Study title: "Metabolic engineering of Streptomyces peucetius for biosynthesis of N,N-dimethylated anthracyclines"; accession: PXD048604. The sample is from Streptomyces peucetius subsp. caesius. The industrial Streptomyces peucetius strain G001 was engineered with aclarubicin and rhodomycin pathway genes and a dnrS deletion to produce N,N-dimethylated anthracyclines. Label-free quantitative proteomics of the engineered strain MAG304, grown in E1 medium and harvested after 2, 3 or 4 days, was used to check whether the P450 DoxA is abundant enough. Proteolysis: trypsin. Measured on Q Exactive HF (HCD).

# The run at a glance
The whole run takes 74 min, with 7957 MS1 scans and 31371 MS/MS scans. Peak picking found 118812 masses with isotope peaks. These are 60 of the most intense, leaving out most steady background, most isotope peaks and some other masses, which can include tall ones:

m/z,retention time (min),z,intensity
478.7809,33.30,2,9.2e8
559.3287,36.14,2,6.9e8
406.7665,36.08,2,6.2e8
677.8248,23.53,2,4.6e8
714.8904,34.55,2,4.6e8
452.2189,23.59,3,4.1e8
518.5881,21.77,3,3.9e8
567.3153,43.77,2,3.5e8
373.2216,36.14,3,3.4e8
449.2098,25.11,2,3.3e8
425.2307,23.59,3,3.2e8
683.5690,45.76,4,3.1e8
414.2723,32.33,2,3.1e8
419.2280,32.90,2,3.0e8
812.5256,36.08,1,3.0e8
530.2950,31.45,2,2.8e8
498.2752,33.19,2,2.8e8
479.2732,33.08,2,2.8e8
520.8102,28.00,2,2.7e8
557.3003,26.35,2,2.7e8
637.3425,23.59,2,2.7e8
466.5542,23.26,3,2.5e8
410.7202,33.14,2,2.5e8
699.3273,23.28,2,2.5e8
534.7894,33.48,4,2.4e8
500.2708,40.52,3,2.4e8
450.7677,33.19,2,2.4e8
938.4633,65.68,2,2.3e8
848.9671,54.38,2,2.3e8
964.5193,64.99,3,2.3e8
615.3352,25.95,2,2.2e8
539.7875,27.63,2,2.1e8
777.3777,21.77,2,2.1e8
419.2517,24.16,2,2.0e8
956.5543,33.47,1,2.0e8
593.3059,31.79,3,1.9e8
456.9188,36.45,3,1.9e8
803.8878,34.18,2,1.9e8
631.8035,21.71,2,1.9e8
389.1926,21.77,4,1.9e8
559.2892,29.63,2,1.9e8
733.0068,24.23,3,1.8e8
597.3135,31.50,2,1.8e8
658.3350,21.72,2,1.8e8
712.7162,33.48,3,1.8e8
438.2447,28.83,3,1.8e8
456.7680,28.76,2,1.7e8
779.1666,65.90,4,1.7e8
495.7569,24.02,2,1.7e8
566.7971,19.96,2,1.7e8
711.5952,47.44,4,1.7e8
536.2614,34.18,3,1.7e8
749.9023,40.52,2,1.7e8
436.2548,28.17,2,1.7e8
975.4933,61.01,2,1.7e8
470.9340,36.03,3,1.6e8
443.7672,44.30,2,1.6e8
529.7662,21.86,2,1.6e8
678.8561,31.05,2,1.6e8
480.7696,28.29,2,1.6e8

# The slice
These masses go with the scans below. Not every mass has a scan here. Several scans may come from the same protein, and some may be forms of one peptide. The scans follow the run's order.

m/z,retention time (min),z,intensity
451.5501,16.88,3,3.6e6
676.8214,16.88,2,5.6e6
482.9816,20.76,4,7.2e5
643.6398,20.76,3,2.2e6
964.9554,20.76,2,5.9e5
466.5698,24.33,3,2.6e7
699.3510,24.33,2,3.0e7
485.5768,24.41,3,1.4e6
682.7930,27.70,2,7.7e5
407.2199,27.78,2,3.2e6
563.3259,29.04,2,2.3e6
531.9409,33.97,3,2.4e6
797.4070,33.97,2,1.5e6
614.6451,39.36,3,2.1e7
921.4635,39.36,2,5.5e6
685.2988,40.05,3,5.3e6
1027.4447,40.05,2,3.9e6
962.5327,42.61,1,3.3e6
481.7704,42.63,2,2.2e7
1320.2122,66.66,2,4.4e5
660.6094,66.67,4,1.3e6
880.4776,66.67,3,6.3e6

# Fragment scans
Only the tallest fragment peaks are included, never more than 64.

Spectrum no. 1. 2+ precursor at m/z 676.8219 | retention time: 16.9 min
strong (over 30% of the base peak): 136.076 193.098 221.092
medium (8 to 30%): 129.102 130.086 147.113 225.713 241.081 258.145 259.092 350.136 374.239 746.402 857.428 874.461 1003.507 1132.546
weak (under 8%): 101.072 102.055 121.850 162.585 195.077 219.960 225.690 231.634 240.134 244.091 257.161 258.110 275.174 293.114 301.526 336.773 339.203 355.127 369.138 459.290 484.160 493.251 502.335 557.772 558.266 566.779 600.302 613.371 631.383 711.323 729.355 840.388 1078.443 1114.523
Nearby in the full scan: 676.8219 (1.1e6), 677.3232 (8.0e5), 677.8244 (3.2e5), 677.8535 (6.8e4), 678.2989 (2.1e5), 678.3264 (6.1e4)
Hits: {"GYEEQDEKVQK": "99%"}
Protein: DNA-directed RNA polymerase subunit beta' (rpoC, A0ABY6I9X6)
Fragment assignments: 193.098 is a2, 136.076 is immonium Y, 221.092 is b2, 129.102 is y1-H2O, 147.113 is y1, 746.402 is y6, 130.086 is y1-NH3, 258.145 is y2-NH3, 374.239 is y3, 874.461 is y7, 857.428 is y7-NH3, 1003.507 is y8, 241.081 is EE-H2O internal, 1132.546 is y9, 259.092 is EE internal, 350.136 is b3, 257.161 is y2-H2O, 275.174 is y2, 493.251 is y8-H2O++, 502.335 is y4, 102.055 is immonium E, 631.383 is y5, 557.772 is y9-H2O++, 244.091 is QD internal, 566.779 is y9++, 293.114 is YE internal, 258.110 is EQ internal, 101.072 is immonium Q, 558.266 is y9-NH3++, 613.371 is y5-H2O

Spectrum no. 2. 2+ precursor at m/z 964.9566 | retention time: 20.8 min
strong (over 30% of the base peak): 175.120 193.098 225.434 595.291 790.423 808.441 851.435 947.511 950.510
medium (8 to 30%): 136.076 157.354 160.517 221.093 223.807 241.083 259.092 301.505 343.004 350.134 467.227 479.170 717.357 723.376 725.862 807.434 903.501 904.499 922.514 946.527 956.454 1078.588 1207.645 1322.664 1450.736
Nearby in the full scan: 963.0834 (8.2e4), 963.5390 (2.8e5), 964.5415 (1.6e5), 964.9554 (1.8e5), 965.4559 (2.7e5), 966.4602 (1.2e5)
Relative to scan 1, this peptide measures about 576.27 Da heavier. Recurring here: scan 1's b2 and b3. Moved by the same mass: that scan's y1 to 723.376 (y5 here), y2 to 851.435 (y6 here), y3 to 950.510 (y7 here), y4 to 1078.588 (y8 here), y5 to 1207.645 (y9 here).
Hits: {"GYEEQDEKVQKQYER": "99%"}
Protein: DNA-directed RNA polymerase subunit beta' (rpoC, A0ABY6I9X6)
Fragment assignments: 175.120 is y1, 851.435 is y6, 950.510 is y7, 193.098 is a2, 595.291 is y4, 1322.664 is y10, 221.093 is b2, 1078.588 is y8, 1207.645 is y9, 136.076 is immonium Y, 956.454 is prec-NH3++, 350.134 is b3, 723.376 is y5, 1450.736 is y11, 717.357 is y11-NH3++, 479.170 is b4, 259.092 is EE internal, 467.227 is y3, 725.862 is y11++, 241.083 is EE-H2O internal

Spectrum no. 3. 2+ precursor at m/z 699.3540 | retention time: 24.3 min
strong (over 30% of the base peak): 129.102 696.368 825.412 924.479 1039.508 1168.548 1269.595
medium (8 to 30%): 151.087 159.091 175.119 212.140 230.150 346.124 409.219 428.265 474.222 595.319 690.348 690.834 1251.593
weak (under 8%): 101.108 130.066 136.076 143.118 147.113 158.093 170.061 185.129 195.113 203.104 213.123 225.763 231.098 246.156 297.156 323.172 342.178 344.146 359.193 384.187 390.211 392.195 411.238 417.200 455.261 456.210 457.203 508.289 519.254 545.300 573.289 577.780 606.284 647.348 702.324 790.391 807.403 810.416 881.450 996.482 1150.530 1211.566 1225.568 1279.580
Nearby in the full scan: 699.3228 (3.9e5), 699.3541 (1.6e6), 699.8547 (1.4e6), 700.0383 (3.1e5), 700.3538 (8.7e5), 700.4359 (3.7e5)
Hits: {"KTEDVETSVYAR": "99%"}
Protein: DNA-directed RNA polymerase subunit beta' (rpoC, A0ABY6I9X6)
Fragment assignments: 1269.595 is y11, 1168.548 is y10, 825.412 is y7, 924.479 is y8, 696.368 is y6, 1039.508 is y9, 175.119 is y1, 690.834 is prec-NH3++, 595.319 is y5, 230.150 is b2, 474.222 is b4, 212.140 is b2-H2O, 690.348 is prec-H2O++, 1251.593 is y11-H2O, 409.219 is y3, 346.124 is TED internal, 213.123 is b2-NH3, 101.108 is a1, 807.403 is y7-H2O, 392.195 is y3-NH3, 1150.530 is y10-H2O, 136.076 is immonium Y, 456.210 is b4-H2O, 359.193 is b3, 508.289 is y4, 231.098 is TE internal, 158.093 is y1-NH3, 203.104 is TE-CO internal, 246.156 is y2, 702.324 is b6, 573.289 is b5, 344.146 is EDV internal, 417.200 is VETS internal
Probably co-isolated: WGGTDAYKESQR (2+, m/z 699.33): 390.211 is y3, 519.254 is y4, 647.348 is y5, 810.416 is y6, 881.450 is y7, 996.482 is y8, 1211.566 is y11

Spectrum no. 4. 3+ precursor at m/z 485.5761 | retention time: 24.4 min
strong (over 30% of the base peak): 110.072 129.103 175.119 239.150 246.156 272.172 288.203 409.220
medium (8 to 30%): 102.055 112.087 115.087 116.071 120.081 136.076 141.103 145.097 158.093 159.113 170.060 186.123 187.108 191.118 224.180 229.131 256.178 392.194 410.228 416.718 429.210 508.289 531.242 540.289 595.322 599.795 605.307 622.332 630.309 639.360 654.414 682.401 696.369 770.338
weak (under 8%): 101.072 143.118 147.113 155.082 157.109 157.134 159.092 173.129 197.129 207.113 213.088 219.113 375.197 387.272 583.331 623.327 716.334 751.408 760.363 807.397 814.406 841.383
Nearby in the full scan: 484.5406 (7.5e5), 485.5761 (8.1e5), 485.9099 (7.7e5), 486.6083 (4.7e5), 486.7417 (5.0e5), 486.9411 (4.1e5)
Hits: {"[+57.0215]-KTEDVETSVYAR": "40%", "K[+57.0215]TEDVETSVYAR": "10%", "KTE[+57.0215]DVETSVYAR": "10%", "KTED[+57.0215]VETSVYAR": "10%"}
Too few site-determining ions to place the modification firmly.
Protein: DNA-directed RNA polymerase subunit beta' (rpoC, A0ABY6I9X6), if the peptide is right
Fragment assignments, taking the likeliest candidate: 175.119 is y1, 409.220 is y3, 246.156 is y2, 595.322 is y5, 136.076 is immonium Y, 508.289 is y4, 696.369 is y6, 102.055 is immonium E, 531.242 is b4, 158.093 is y1-NH3, 630.309 is b5, 112.087 is immonium R-NH3, 229.131 is y2-NH3, 392.194 is y3-NH3, 186.123 is b1, 157.109 is y1-H2O, 807.397 is y7-H2O

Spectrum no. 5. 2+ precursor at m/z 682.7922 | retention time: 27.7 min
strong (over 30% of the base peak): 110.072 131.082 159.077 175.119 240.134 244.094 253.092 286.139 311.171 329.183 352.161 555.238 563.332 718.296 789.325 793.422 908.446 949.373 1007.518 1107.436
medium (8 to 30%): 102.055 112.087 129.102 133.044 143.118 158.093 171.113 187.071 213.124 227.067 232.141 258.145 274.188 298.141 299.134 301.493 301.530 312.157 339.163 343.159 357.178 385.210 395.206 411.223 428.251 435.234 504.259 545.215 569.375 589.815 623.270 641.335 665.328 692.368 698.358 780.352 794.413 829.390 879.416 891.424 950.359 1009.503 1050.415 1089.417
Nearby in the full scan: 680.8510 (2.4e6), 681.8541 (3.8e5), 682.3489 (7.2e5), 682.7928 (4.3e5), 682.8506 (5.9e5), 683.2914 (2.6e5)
Hits: {"SAVGTC[+57.0215]AYC[+57.0215]YGR": "99%"}
Protein: DNA-directed RNA polymerase subunit beta' (rpoC, A0ABY6I9X6)
Fragment assignments: 329.183 is AVGT internal, 159.077 is b2, 175.119 is y1, 1107.436 is y9, 718.296 is y5, 131.082 is a2, 949.373 is y7, 240.134 is b3-H2O, 555.238 is y4, 258.145 is b3, 545.215 is y9-H2O++, 232.141 is y2, 1050.415 is y8, 133.044 is immonium C(cam), 1089.417 is y9-H2O, 158.093 is y1-NH3, 112.087 is immonium R-NH3, 395.206 is y3

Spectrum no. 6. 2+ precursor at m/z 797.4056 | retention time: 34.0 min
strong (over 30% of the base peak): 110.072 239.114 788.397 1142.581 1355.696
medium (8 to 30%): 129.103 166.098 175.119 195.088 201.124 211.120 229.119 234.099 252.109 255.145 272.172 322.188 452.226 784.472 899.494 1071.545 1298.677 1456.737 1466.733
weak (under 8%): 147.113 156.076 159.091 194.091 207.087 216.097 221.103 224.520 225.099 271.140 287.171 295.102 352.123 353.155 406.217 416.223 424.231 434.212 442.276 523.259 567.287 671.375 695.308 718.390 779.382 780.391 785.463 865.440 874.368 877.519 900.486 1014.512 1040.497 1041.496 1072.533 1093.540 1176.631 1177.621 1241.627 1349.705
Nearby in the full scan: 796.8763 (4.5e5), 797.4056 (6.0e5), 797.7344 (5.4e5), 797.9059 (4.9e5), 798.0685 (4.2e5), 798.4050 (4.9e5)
Hits: {"HTGGVAGDDITQGLPR": "99%"}
Protein: DNA-directed RNA polymerase subunit beta' (rpoC, A0ABY6I9X6)
Fragment assignments: 110.072 is immonium H, 239.114 is b2, 1355.696 is y14, 788.397 is prec-H2O++, 1142.581 is y11, 1456.737 is y15, 1071.545 is y10, 229.119 is DI internal, 784.472 is y7, 175.119 is y1, 201.124 is DI-CO internal, 272.172 is y2, 899.494 is y8, 255.145 is y2-NH3, 211.120 is a2, 452.226 is b5, 1298.677 is y13, 424.231 is a5, 434.212 is b5-H2O, 671.375 is y6, 523.259 is b6, 442.276 is y4, 216.097 is TGG internal, 353.155 is b4, 1014.512 is y9, 221.103 is b2-H2O, 1241.627 is y12, 695.308 is b8

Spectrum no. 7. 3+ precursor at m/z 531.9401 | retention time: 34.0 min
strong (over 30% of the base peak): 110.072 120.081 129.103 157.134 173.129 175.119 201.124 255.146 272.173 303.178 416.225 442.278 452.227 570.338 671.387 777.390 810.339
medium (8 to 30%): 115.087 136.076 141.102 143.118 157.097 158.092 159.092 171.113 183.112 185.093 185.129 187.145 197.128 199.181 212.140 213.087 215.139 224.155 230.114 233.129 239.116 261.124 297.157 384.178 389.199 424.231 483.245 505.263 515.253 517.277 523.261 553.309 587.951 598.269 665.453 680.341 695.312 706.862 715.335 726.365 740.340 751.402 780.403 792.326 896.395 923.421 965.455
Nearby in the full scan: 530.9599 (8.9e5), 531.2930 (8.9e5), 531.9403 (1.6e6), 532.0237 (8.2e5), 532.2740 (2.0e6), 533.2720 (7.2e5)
The same neutral mass as scan 6, in a different charge state and at about the same time. Shared peaks include scan 6's b2, b5, b6, b8, y1, y2, y4 and y6.
Hits: {"HTGGVAGDDITQGLPR": "99%"}
Protein: DNA-directed RNA polymerase subunit beta' (rpoC, A0ABY6I9X6)
Fragment assignments: 129.103 is GV-CO internal, 175.119 is y1, 442.278 is y4, 671.387 is y6, 255.146 is y2-NH3, 810.339 is b9, 272.173 is y2, 110.072 is immonium H, 570.338 is y5, 452.227 is b5, 187.145 is IT-CO internal, 239.116 is b2, 157.097 is GV internal, 523.261 is b6, 158.092 is y1-NH3, 553.309 is y5-NH3, 215.139 is IT internal, 197.128 is IT-H2O internal, 792.326 is b9-H2O, 230.114 is TQ internal, 143.118 is VA-CO internal, 424.231 is a5, 171.113 is VA internal, 923.421 is b10, 695.312 is b8

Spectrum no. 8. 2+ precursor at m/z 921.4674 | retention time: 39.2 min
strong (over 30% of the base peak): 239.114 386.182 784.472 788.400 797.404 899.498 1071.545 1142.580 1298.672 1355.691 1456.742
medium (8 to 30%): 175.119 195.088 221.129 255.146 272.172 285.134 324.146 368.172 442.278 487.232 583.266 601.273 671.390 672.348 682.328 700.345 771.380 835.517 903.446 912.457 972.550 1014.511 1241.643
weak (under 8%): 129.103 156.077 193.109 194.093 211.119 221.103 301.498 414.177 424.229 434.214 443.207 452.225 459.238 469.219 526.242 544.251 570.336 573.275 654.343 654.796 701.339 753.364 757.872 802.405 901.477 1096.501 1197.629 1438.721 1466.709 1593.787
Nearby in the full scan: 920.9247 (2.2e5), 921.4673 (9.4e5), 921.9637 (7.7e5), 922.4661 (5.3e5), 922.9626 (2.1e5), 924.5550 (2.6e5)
Relative to scan 7, this peptide measures about 248.12 Da heavier. Shared peaks include that scan's y1, y2, y4, y5 and y6. Shifted by that mass: that scan's b2 to 487.232 (b4 here), b5 to 700.345 (b7 here), b6 to 771.380 (b8 here).
Hits: {"TFHTGGVAGDDITQGLPR": "99%"}
Protein: DNA-directed RNA polymerase subunit beta' (rpoC, A0ABY6I9X6)
Fragment assignments: 1355.691 is y14, 1456.742 is y15, 386.182 is b3, 1142.580 is y11, 788.400 is y16-H2O++, 1071.545 is y10, 239.114 is HT internal, 797.404 is y16++, 784.472 is y7, 899.498 is y8, 1298.672 is y13, 272.172 is y2, 912.457 is prec-H2O++, 487.232 is b4, 368.172 is b3-H2O, 1241.643 is y12, 175.119 is y1, 700.345 is b7, 442.278 is y4, 221.129 is a2, 601.273 is b6, 671.390 is y6, 255.146 is y2-NH3, 682.328 is b7-H2O, 285.134 is FH internal, 771.380 is b8, 583.266 is b6-H2O, 672.348 is a7, 570.336 is y5, 1438.721 is y15-H2O, 526.242 is b5-H2O, 221.103 is HT-H2O internal, 469.219 is b4-H2O, 1593.787 is y16, 443.207 is FHTG internal, 544.251 is b5, 459.238 is a4, 753.364 is b8-H2O, 573.275 is a6, 211.119 is HT-CO internal

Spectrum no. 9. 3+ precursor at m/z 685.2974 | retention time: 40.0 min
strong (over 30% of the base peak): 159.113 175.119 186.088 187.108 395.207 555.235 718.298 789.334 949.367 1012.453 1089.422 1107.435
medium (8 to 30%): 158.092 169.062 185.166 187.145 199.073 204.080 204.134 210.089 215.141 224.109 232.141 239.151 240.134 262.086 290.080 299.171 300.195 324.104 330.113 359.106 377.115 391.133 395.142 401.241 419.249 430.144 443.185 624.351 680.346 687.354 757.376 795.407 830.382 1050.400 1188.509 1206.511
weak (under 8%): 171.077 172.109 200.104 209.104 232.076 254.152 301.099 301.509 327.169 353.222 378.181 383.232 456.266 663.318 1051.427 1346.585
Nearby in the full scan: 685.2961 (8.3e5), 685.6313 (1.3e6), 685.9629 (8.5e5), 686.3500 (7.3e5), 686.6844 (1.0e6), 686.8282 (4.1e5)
Relative to scan 5, this peptide measures about 689.30 Da heavier. Recurring here: scan 5's y1, y2, y3, y4, y5, y7 and y9.
Hits: {"SVLTC[+57.0215]ESAVGTC[+57.0215]AYC[+57.0215]YGR": "99%"}
Protein: DNA-directed RNA polymerase subunit beta' (rpoC, A0ABY6I9X6)
Fragment assignments: 159.113 is a2, 718.298 is y5, 789.334 is y6, 187.108 is b2, 555.235 is y4, 1107.435 is y9, 175.119 is y1, 949.367 is y7, 1089.422 is y9-H2O, 395.207 is y3, 232.141 is y2, 262.086 is TC[+57.0215] internal, 290.080 is C[+57.0215]E internal, 158.092 is y1-NH3, 204.080 is C[+57.0215]A-CO internal, 1206.511 is y10, 395.142 is C[+57.0215]AY internal, 300.195 is b3, 377.115 is C[+57.0215]ES internal, 215.141 is LT internal, 324.104 is YC[+57.0215] internal, 187.145 is LT-CO internal, 401.241 is b4, 232.076 is C[+57.0215]A internal, 383.232 is b4-H2O, 378.181 is y3-NH3

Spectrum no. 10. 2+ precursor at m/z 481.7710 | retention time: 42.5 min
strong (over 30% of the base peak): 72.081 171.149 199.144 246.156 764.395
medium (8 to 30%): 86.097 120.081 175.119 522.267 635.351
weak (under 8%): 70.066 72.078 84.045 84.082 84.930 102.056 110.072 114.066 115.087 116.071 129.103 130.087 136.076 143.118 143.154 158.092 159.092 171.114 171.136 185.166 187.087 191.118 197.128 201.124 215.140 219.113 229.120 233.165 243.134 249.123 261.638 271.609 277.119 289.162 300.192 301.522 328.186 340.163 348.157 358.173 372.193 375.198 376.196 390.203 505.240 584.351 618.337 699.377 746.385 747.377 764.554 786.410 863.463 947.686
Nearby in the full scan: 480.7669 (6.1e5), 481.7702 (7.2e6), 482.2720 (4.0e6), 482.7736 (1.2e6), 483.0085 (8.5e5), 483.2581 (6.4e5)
Hits: {"VVELFEAR": "99%"}
Protein: DNA-directed RNA polymerase subunit beta' (rpoC, A0ABY6I9X6)
Fragment assignments: 171.149 is a2, 72.081 is immonium V, 764.395 is y6, 199.144 is b2, 246.156 is y2, 635.351 is y5, 522.267 is y4, 120.081 is immonium F, 175.119 is y1, 86.097 is immonium L/I, 375.198 is y3, 328.186 is b3, 229.120 is VE internal, 201.124 is VE-CO internal, 746.385 is y6-H2O, 158.092 is y1-NH3, 243.134 is EL internal, 277.119 is FE internal, 863.463 is y7, 102.056 is immonium E, 215.140 is EL-CO internal, 261.638 is y4++, 390.203 is ELF internal, 505.240 is y4-NH3, 372.193 is ELF-H2O internal, 84.045 is immonium E-H2O, 348.157 is FEA internal, 358.173 is y3-NH3, 300.192 is a3, 249.123 is FE-CO internal, 699.377 is b6-H2O

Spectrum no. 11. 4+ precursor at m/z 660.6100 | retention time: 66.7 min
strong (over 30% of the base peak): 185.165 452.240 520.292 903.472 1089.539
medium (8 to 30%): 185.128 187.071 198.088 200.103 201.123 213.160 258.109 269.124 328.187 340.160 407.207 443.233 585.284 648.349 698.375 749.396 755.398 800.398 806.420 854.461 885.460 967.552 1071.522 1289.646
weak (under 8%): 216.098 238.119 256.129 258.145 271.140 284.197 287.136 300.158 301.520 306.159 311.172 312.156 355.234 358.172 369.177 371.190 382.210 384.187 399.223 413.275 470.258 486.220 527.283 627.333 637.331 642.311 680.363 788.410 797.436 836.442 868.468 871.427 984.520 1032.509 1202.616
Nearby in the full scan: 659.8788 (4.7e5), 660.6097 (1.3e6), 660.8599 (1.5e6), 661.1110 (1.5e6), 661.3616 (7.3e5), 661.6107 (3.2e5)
Hits: {"LVDIGEAVGIIAAQSIGEPGTQLTMR": "99%"}
Protein: DNA-directed RNA polymerase subunit beta' (rpoC, A0ABY6I9X6)
Fragment assignments: 903.472 is y8, 452.240 is y8++, 1089.539 is y10, 185.165 is a2, 520.292 is y4, 328.187 is b3, 806.420 is y7, 443.233 is y8-H2O++, 648.349 is y5, 407.207 is y3, 213.160 is b2, 885.460 is y8-H2O, 854.461 is b9, 201.123 is SI internal, 698.375 is b7, 967.552 is b10, 258.109 is GEA internal, 749.396 is y6, 200.103 is AQ internal, 1071.522 is y10-H2O, 187.071 is GE internal, 269.124 is AQS-H2O internal, 198.088 is QS-H2O internal, 1289.646 is y12, 185.128 is IA internal, 284.197 is GII internal, 300.158 is IGE internal, 797.436 is b8, 271.140 is AAQ internal, 1202.616 is y11, 287.136 is AQS internal, 238.119 is PGT-H2O internal, 836.442 is b9-H2O, 256.129 is PGT internal, 371.190 is IGEA internal, 258.145 is SIG internal, 306.159 is y2, 355.234 is GIIA internal, 384.187 is PGTQ internal, 358.172 is AAQS internal, 788.410 is y7-H2O, 627.333 is b6, 216.098 is QS internal, 1032.509 is y9, 680.363 is b7-H2O

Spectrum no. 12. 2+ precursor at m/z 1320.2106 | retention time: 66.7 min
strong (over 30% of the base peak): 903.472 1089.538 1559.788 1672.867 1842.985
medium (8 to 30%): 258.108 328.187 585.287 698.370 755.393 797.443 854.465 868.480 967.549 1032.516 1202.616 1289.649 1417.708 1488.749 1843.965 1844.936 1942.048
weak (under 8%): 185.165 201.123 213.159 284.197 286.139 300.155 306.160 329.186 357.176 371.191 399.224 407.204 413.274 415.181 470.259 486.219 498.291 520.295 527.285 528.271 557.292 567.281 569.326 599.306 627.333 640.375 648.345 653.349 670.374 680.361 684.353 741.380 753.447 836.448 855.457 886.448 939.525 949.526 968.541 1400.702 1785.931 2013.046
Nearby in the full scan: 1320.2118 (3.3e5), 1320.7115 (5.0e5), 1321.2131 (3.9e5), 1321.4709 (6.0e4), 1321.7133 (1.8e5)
Same neutral mass as scan 11, at another charge and at about the same time. Recurring here: scan 11's y3, y4, y5, y8, y9, y10, y11 and y12.
Hits: {"LVDIGEAVGIIAAQSIGEPGTQLTMR": "99%"}
Protein: DNA-directed RNA polymerase subunit beta' (rpoC, A0ABY6I9X6)
Fragment assignments: 903.472 is y8, 1089.538 is y10, 1559.788 is y15, 1842.985 is y18, 1672.867 is y16, 1488.749 is y14, 1289.649 is y12, 328.187 is b3, 1417.708 is y13, 698.370 is b7, 854.465 is b9, 1202.616 is y11, 967.549 is b10, 1032.516 is y9, 258.108 is GEA internal, 797.443 is b8, 1942.048 is y19, 1400.702 is y13-NH3, 300.155 is IGE internal, 357.176 is GEAV internal, 886.448 is y8-NH3, 520.295 is y4, 407.204 is y3, 371.191 is IGEA internal, 627.333 is b6, 1785.931 is y17, 415.181 is DIGE internal, 648.345 is y5, 680.361 is b7-H2O, 498.291 is b5, 213.159 is b2, 185.165 is a2, 836.448 is b9-H2O, 284.197 is GII internal, 201.123 is SI internal, 306.160 is y2, 949.526 is b10-H2O, 286.139 is DIG internal, 670.374 is a7

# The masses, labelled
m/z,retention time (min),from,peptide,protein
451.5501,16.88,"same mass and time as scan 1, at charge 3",GYEEQDEKVQK,rpoC
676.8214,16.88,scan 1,GYEEQDEKVQK,rpoC
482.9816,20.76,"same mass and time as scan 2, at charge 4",GYEEQDEKVQKQYER,rpoC
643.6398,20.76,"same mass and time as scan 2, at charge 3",GYEEQDEKVQKQYER,rpoC
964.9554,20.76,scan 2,GYEEQDEKVQKQYER,rpoC
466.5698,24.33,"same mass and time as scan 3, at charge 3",KTEDVETSVYAR,rpoC
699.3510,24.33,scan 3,KTEDVETSVYAR,rpoC
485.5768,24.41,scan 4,[+57.0215]-KTEDVETSVYAR (only a guess),"rpoC, if the peptide is right"
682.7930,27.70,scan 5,SAVGTC[+57.0215]AYC[+57.0215]YGR,rpoC
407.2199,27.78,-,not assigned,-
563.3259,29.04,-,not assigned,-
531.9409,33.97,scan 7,HTGGVAGDDITQGLPR,rpoC
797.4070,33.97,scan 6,HTGGVAGDDITQGLPR,rpoC
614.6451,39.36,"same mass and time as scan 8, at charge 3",TFHTGGVAGDDITQGLPR,rpoC
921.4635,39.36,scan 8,TFHTGGVAGDDITQGLPR,rpoC
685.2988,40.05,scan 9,SVLTC[+57.0215]ESAVGTC[+57.0215]AYC[+57.0215]YGR,rpoC
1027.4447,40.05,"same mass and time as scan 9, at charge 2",SVLTC[+57.0215]ESAVGTC[+57.0215]AYC[+57.0215]YGR,rpoC
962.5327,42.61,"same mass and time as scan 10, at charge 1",VVELFEAR,rpoC
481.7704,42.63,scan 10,VVELFEAR,rpoC
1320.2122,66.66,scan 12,LVDIGEAVGIIAAQSIGEPGTQLTMR,rpoC
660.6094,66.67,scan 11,LVDIGEAVGIIAAQSIGEPGTQLTMR,rpoC
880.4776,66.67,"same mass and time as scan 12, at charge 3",LVDIGEAVGIIAAQSIGEPGTQLTMR,rpoC

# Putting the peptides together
- Scans 1, 2, 3, 5, 6, 7, 8, 9, 10, 11 and 12: 9 peptides of DNA-directed RNA polymerase subunit beta' (rpoC, A0ABY6I9X6). These scans cover residues 743-757, 907-918, 958-975 and 982-1033 of its 1299 residues. Scan 4 may belong here too.